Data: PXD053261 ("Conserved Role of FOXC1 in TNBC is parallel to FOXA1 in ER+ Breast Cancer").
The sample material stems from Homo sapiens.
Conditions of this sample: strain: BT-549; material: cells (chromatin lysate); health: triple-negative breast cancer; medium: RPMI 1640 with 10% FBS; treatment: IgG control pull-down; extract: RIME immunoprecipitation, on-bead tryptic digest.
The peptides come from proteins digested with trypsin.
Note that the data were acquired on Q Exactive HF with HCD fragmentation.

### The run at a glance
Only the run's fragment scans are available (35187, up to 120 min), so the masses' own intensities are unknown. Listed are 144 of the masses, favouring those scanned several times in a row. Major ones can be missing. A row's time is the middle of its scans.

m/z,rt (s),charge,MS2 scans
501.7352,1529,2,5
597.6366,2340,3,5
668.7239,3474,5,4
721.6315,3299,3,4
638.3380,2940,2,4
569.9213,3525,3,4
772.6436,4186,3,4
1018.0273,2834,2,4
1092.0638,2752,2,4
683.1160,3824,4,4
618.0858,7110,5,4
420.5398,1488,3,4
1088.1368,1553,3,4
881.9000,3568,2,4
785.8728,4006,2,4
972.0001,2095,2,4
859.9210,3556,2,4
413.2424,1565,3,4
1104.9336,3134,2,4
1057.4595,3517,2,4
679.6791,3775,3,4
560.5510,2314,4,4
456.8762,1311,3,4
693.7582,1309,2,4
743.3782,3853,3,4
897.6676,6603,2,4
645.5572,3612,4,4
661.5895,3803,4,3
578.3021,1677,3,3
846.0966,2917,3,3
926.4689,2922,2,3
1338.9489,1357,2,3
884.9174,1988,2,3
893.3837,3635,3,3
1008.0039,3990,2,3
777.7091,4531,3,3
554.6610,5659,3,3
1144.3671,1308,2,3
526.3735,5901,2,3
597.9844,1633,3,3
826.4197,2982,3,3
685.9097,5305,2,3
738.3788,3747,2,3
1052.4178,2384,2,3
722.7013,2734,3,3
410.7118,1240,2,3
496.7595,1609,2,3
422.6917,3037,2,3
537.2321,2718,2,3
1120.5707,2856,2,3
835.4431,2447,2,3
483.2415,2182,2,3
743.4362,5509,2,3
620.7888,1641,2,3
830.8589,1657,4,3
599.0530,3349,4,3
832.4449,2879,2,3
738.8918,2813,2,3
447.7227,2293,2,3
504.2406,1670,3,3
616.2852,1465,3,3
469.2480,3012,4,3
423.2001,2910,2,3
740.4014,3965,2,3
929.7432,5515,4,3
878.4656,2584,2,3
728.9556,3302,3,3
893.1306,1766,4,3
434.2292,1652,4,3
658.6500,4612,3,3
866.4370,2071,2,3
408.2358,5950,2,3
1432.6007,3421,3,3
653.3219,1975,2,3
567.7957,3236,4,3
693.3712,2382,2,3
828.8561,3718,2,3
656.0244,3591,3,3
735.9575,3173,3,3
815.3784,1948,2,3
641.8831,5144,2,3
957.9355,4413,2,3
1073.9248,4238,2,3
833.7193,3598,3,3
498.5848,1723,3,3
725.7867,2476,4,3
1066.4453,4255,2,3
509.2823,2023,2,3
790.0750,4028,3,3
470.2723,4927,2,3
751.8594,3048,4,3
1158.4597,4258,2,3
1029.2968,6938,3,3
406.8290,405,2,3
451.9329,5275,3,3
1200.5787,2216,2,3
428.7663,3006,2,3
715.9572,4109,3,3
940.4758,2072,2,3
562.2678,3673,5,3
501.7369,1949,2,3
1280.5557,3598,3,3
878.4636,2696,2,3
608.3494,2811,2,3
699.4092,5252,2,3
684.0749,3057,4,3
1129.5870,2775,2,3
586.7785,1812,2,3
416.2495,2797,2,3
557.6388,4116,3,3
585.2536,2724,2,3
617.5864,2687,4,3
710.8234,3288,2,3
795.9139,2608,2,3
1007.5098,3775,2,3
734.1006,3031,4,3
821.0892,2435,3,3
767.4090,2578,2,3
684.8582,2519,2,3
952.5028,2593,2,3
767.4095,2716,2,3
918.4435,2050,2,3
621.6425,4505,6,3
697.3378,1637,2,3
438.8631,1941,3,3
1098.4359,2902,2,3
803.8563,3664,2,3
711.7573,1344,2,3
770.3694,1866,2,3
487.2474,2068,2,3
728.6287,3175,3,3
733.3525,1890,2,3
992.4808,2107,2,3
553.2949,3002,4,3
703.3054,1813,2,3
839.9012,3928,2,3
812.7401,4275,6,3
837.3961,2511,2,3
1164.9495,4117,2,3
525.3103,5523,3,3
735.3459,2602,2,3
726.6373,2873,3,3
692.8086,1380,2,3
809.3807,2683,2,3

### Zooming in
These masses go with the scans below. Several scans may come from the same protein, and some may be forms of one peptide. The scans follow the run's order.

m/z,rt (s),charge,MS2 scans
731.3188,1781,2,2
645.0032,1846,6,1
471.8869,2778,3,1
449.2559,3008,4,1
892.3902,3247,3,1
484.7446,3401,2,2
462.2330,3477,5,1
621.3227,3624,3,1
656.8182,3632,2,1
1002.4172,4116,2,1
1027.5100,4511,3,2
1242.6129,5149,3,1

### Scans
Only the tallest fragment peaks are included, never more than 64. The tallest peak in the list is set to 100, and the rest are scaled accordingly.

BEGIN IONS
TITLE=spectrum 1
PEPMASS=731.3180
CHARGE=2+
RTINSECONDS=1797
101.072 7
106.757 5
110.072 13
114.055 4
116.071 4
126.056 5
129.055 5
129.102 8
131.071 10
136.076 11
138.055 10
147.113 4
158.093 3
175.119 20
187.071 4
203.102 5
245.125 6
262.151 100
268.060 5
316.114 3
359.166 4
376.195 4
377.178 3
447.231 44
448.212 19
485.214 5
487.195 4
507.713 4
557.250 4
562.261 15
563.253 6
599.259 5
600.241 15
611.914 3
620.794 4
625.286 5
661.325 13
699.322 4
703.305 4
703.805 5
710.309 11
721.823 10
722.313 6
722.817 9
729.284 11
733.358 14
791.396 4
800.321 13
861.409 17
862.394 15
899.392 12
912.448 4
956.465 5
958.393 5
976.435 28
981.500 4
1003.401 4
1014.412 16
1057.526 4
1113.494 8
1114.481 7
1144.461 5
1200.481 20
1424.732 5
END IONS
Likeliest peptide: not identified

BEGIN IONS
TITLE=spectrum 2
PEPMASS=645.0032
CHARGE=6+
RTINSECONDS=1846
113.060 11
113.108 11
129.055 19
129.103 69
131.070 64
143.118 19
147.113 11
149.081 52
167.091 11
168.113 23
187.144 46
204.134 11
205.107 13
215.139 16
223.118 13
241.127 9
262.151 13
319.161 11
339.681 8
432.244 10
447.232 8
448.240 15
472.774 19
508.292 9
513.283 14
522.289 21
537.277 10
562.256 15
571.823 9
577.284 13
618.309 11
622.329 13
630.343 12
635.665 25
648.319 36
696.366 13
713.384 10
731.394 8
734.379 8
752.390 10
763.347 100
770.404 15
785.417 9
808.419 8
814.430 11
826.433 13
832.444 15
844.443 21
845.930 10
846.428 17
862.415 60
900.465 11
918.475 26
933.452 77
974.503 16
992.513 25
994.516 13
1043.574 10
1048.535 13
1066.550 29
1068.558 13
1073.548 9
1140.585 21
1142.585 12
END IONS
Likeliest peptide: LAALNPESNTAGLDIFAKFSAYIKNSNPALNDNLEK via the M+1 peak
Probability: 0.30
Lower-ranked matches: LAALNPESNTAGLDIFAKFSAYIKNSNPALN(+0.98)DNLEK [0.05]
Protein: Chloride intracellular channel protein 1 (CLIC1, O00299), if the peptide is right
Assignments (top candidate):
| m/z | ion |
|---|---|
| 147.11 | y1 |
| 618.31 | y5 |
| 785.42 | y14++ |
| 1066.55 | b21++ |
| 129.10 | y1-H2O |

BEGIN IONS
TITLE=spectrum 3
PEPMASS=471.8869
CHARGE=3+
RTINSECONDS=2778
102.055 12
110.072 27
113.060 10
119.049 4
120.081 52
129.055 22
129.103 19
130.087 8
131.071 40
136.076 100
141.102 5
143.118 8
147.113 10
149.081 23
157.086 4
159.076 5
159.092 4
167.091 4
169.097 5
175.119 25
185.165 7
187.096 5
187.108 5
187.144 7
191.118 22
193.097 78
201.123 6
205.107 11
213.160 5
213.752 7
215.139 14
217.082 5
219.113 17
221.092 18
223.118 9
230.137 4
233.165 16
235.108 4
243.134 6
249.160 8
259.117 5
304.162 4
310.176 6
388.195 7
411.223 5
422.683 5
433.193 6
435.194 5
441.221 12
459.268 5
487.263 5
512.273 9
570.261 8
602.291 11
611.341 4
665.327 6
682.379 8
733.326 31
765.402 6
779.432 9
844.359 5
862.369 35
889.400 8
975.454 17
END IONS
Likeliest peptide: GYAFIEYEHER
Probability: 0.99
Protein: U1 small nuclear ribonucleoprotein 70 kDa (SNRNP70, P08621)
Assignments:
| m/z | ion |
|---|---|
| 175.12 | y1 |
| 304.16 | y2 |
| 441.22 | y3 |
| 570.26 | y4 |
| 733.33 | y5 |
| 862.37 | y6 |
| 975.45 | y7 |
| 221.09 | b2 |
| 844.36 | y6-H2O |
| 422.68 | y6-H2O++ |
| 193.10 | a2 |
| 191.12 | int. AF-CO |
| 215.14 | int. IE-CO |
| 219.11 | int. AF |
| 235.11 | int. YA |
| 243.13 | int. IE |
| 102.06 | imm(E) |
| 110.07 | imm(H) |
| 120.08 | imm(F) |
| 136.08 | imm(Y) |

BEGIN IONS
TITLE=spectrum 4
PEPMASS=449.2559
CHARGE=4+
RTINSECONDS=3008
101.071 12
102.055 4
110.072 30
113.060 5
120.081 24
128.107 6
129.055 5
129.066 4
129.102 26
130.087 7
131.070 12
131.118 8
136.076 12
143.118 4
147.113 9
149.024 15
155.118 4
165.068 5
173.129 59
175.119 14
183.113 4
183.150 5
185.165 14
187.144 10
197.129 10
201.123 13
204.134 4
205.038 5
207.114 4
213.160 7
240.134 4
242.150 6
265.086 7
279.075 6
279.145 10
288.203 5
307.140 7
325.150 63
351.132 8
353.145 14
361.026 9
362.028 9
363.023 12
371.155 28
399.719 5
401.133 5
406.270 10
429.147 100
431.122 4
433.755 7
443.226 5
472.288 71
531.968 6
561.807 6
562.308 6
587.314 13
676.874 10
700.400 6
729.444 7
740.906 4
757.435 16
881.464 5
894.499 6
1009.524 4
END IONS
Likeliest peptide: TVLQYRPVHIDPISR
Probability: 0.99
Protein: RNA-binding protein 12B (RBM12B, Q8IXT5)
Assignments:
| m/z | ion |
|---|---|
| 175.12 | y1 |
| 472.29 | y4 |
| 587.31 | y5 |
| 700.40 | y6 |
| 676.87 | y11++ |
| 740.91 | y12++ |
| 531.97 | y13+++ |
| 201.12 | b2 |
| 183.11 | b2-H2O |
| 173.13 | a2 |
| 101.07 | imm(Q) |
| 110.07 | imm(H) |
| 136.08 | imm(Y) |

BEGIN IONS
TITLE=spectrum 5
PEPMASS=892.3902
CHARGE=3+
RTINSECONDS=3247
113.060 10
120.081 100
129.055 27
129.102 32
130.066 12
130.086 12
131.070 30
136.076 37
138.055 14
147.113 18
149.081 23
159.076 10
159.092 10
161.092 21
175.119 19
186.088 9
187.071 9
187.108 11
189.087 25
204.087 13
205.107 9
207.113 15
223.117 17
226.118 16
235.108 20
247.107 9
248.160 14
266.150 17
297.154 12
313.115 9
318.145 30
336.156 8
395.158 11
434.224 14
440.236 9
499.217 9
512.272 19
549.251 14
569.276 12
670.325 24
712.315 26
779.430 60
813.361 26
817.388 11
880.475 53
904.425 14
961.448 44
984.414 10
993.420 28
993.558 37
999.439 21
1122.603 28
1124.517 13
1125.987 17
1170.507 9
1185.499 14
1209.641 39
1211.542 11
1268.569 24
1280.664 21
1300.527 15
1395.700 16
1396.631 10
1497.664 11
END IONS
Likeliest peptide: TSFSPCVPQCQTQGSYGSFTEQHR
Probability: 0.99
Protein: Keratinocyte proline-rich protein (KPRP, Q5T749) (or a close relative), a common contaminant
Assignments:
| m/z | ion |
|---|---|
| 175.12 | y1 |
| 440.24 | y3 |
| 569.28 | y4 |
| 670.33 | y5 |
| 817.39 | y6 |
| 904.43 | y7 |
| 961.45 | y8 |
| 1124.52 | y9 |
| 1211.54 | y10 |
| 1268.57 | y11 |
| 1396.63 | y12 |
| 1497.66 | y13 |
| 813.36 | y14++ |
| 1170.51 | y21++ |
| 189.09 | b2 |
| 336.16 | b3 |
| 318.15 | b3-H2O |
| 161.09 | a2 |
| 395.16 | int. SYGS |
| 120.08 | imm(F) |
| 136.08 | imm(Y) |

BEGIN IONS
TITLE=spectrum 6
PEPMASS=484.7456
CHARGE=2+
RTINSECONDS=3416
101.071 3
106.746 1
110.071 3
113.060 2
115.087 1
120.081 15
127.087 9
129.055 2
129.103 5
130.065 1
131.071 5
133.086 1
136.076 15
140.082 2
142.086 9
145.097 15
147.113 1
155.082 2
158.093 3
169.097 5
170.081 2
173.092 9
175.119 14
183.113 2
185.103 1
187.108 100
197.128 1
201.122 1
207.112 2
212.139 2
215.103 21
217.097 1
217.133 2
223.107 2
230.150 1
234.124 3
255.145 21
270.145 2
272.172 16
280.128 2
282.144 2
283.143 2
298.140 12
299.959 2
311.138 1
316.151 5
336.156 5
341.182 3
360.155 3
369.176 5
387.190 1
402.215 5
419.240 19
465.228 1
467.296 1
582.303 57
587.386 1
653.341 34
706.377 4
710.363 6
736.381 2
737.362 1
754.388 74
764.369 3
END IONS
Likeliest peptide: N(+0.98)VTAYFPR
Probability: 0.99
Protein: Maltase-glucoamylase (MGAM, O43451)
Assignments:
| m/z | ion |
|---|---|
| 175.12 | y1 |
| 272.17 | y2 |
| 419.24 | y3 |
| 582.30 | y4 |
| 653.34 | y5 |
| 754.39 | y6 |
| 215.10 | b2 |
| 316.15 | b3 |
| 387.19 | b4 |
| 158.09 | y1-NH3 |
| 255.15 | y2-NH3 |
| 402.22 | y3-NH3 |
| 283.14 | y4-NH3++ |
| 736.38 | y6-H2O |
| 737.36 | y6-NH3 |
| 298.14 | b3-H2O |
| 369.18 | b4-H2O |
| 187.11 | a2 |
| 145.10 | int. TA-CO |
| 155.08 | int. TA-H2O |
| 173.09 | int. TA |
| 183.11 | int. VT-H2O |
| 201.12 | int. VT |
| 311.14 | int. YF |
| 336.16 | int. TAY |
| 120.08 | imm(F) |
| 136.08 | imm(Y) |

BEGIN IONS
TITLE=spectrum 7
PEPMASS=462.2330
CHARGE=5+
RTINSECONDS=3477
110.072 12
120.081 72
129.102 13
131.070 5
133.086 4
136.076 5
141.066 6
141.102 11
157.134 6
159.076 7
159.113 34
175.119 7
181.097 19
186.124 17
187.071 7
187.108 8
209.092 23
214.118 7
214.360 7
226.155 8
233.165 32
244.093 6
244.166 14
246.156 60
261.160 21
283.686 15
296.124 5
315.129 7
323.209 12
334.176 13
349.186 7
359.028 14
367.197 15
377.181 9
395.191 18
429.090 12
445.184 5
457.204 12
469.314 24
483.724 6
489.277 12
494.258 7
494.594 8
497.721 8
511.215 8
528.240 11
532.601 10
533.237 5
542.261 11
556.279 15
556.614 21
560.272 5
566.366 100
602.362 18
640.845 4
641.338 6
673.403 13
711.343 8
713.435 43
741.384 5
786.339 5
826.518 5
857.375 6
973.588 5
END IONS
Likeliest peptide: NVQDAIADAEQRGEHALKDAR
Probability: 0.99
Protein: Keratin, type II cytoskeletal 2 epidermal (KRT2, P35908) (or a close relative), a common contaminant
Assignments:
| m/z | ion |
|---|---|
| 175.12 | y1 |
| 246.16 | y2 |
| 181.10 | y3++ |
| 489.28 | y4 |
| 602.36 | y5 |
| 673.40 | y6 |
| 640.85 | y11++ |
| 494.26 | y13+++ |
| 532.60 | y14+++ |
| 556.28 | y15+++ |
| 214.12 | b2 |
| 457.20 | b4 |
| 528.24 | b5 |
| 511.22 | b5-NH3 |
| 186.12 | a2 |
| 315.13 | int. QDA |
| 110.07 | imm(H) |
| 494.59 | y13+++ M+1 |
| 556.61 | y15+++ M+1 |

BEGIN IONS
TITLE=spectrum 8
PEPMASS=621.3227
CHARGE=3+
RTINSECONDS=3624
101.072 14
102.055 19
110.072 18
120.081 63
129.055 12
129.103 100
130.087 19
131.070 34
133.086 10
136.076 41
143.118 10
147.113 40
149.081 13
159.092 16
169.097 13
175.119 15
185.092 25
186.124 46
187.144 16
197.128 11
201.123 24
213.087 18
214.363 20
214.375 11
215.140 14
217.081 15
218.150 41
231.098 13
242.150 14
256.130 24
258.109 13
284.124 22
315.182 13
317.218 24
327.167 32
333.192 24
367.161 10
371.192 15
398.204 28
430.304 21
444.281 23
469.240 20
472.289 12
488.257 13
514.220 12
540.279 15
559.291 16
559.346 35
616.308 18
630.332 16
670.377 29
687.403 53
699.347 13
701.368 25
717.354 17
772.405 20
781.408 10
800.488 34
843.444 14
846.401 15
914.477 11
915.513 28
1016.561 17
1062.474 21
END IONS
Likeliest peptide: GKFPDATETDLQELVAK
Probability: 0.99
Protein: Vitamin D-binding protein (GC, Q3MHN5, Bos taurus), a common contaminant
Assignments:
| m/z | ion |
|---|---|
| 147.11 | y1 |
| 218.15 | y2 |
| 317.22 | y3 |
| 430.30 | y4 |
| 559.35 | y5 |
| 687.40 | y6 |
| 800.49 | y7 |
| 915.51 | y8 |
| 1016.56 | y9 |
| 186.12 | b2 |
| 333.19 | b3 |
| 616.31 | b6 |
| 717.35 | b7 |
| 846.40 | b8 |
| 1062.47 | b10 |
| 129.10 | y1-H2O |
| 130.09 | y1-NH3 |
| 201.12 | y2-NH3 |
| 670.38 | y6-NH3 |
| 169.10 | b2-NH3 |
| 315.18 | b3-H2O |
| 699.35 | b7-H2O |
| 185.09 | int. PD-CO |
| 213.09 | int. PD |
| 217.08 | int. TD |
| 231.10 | int. TE |
| 242.15 | int. LQ |
| 258.11 | int. QE |
| 284.12 | int. PDA |
| 371.19 | int. LQE |
| 101.07 | imm(Q) |
| 102.06 | imm(E) |
| 120.08 | imm(F) |

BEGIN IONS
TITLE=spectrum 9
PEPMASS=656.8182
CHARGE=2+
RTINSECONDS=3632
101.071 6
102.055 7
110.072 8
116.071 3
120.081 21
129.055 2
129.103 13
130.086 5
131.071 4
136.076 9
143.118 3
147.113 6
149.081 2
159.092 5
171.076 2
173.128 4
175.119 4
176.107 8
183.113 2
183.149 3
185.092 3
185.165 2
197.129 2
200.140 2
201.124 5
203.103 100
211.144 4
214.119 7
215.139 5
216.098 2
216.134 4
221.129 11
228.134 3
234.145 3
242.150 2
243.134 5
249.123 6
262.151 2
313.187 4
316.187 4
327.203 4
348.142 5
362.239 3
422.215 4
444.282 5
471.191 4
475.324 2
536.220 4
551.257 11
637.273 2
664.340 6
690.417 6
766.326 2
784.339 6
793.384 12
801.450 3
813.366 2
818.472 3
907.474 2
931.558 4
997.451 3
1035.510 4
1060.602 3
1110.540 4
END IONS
Likeliest peptide: no reliable match
A peptide near this m/z would explain some peaks: HGVQELEIELQSQLSKK (3+), giving y1 147.11, y3 362.24, b4 422.22, y4 475.32, b5 551.26, b6 664.34, y6 690.42, b7 793.38, y7 818.47, y8 931.56, b9 1035.51, y9 1060.60

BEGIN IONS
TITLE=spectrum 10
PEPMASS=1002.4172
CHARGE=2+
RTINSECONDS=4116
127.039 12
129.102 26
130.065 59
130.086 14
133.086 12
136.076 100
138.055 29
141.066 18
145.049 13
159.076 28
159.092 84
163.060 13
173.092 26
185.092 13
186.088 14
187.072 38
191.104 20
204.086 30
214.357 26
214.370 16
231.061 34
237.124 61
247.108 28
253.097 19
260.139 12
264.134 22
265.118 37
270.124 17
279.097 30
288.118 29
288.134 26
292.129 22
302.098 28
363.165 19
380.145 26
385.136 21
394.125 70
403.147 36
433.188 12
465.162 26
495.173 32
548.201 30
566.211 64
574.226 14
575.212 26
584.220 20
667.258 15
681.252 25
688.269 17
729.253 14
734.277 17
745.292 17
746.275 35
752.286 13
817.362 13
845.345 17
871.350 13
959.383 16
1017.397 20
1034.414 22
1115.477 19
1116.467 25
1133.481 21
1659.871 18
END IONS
Likeliest peptide: QYANDNGVDGVWTYDDAT
Probability: 0.90
Protein: Immunoglobulin G-binding protein G (spg, P06654, Streptococcus sp.), a common contaminant
Assignments:
| m/z | ion |
|---|---|
| 191.10 | y2 |
| 584.22 | y5 |
| 871.35 | y7 |
| 292.13 | b2 |
| 363.17 | b3 |
| 1034.41 | b10 |
| 1133.48 | b11 |
| 173.09 | y2-H2O |
| 288.12 | y3-H2O |
| 403.15 | y4-H2O |
| 566.21 | y5-H2O |
| 667.26 | y6-H2O |
| 574.23 | b5-H2O |
| 575.21 | b5-NH3 |
| 688.27 | b6-H2O |
| 745.29 | b7-H2O |
| 746.28 | b7-NH3 |
| 845.35 | b8-NH3 |
| 959.38 | b9-H2O |
| 1017.40 | b10-NH3 |
| 1115.48 | b11-H2O |
| 1116.47 | b11-NH3 |
| 264.13 | a2 |
| 159.08 | int. DA-CO |
| 186.09 | int. AN |
| 187.07 | int. DA |
| 231.06 | int. DD |
| 237.12 | int. TY-CO |
| 247.11 | int. TY-H2O |
| 260.14 | int. WT-CO |
| 265.12 | int. TY |
| 270.12 | int. WT-H2O |
| 279.10 | int. YD |
| 288.13 | int. WT |
| 302.10 | int. DDA |
| 380.15 | int. TYD |
| 394.13 | int. YDD |
| 465.16 | int. YDDA |
| 495.17 | int. TYDD |
| 136.08 | imm(Y) |
| 159.09 | imm(W) |

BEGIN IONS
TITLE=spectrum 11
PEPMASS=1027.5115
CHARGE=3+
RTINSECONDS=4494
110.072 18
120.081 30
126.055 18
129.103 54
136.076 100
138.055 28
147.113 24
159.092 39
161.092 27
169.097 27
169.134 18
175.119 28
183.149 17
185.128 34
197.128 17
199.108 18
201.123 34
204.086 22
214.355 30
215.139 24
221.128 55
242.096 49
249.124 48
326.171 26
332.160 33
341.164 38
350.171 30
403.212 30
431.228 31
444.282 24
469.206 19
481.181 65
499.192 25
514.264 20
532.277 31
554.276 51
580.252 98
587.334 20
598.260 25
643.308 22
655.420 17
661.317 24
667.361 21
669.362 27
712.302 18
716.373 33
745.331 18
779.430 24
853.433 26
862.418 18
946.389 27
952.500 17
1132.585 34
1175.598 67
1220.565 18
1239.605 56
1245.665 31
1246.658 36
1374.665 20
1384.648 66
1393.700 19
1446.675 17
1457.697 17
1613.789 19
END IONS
Likeliest peptide: no reliable match

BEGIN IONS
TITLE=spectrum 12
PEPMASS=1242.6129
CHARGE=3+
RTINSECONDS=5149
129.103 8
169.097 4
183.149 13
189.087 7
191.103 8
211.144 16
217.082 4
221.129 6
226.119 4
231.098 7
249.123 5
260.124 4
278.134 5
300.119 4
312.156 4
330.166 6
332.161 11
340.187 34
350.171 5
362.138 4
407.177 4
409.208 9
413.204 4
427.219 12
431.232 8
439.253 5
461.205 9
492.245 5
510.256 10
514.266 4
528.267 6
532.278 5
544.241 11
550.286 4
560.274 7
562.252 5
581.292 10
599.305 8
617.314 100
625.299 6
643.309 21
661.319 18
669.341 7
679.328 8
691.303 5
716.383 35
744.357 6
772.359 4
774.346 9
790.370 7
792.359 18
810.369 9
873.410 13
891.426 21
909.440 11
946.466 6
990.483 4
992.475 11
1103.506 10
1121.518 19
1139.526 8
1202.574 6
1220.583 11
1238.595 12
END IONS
Likeliest peptide: HGTSFIEQVSVSHLQPLM(+15.99)GGTESSISEPGSPSRNR via the M+1 peak
Probability: 0.20
Lower-ranked matches: SSFSITREAQVNVRMDSFDEDLARPSGLLAQER via the M+1 peak [0.15]; SSFSITREAQVN(+0.98)VRMDSFDEDLARPSGLLAQER [0.10]; SSFSITREAQVNVRMDSFDEDLARPSGLLAQ(+0.98)ER [0.05]
Assignments (top candidate):
| m/z | ion |
|---|---|
| 716.38 | y6 |
| 643.31 | b6 |
| 772.36 | b7 |
| 427.22 | y8-NH3++ |
| 625.30 | b6-H2O |

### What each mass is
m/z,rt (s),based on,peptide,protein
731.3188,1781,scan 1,unknown,-
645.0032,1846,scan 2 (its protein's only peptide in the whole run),LAALNPESNTAGLDIFAKFSAYIKNSNPALNDNLEK via the M+1 peak (only a guess),"CLIC1, if the peptide is right (rests on one peptide)"
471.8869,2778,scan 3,GYAFIEYEHER,SNRNP70
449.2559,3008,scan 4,TVLQYRPVHIDPISR,RBM12B
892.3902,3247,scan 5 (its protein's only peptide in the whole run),TSFSPCVPQCQTQGSYGSFTEQHR,"KPRP (or a close relative), a contaminant (rests on one peptide)"
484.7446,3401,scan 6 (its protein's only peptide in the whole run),N(+0.98)VTAYFPR,MGAM (rests on one peptide)
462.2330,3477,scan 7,NVQDAIADAEQRGEHALKDAR,"KRT2 (or a close relative), a contaminant"
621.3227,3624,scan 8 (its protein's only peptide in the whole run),GKFPDATETDLQELVAK,"GC of Bos taurus, a contaminant (rests on one peptide)"
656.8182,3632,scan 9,unknown,-
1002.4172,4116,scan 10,QYANDNGVDGVWTYDDAT,"spg of Streptococcus sp., a contaminant"
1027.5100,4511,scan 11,unknown,-
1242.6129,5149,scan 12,HGTSFIEQVSVSHLQPLM(+15.99)GGTESSISEPGSPSRNR via the M+1 peak (only a guess),-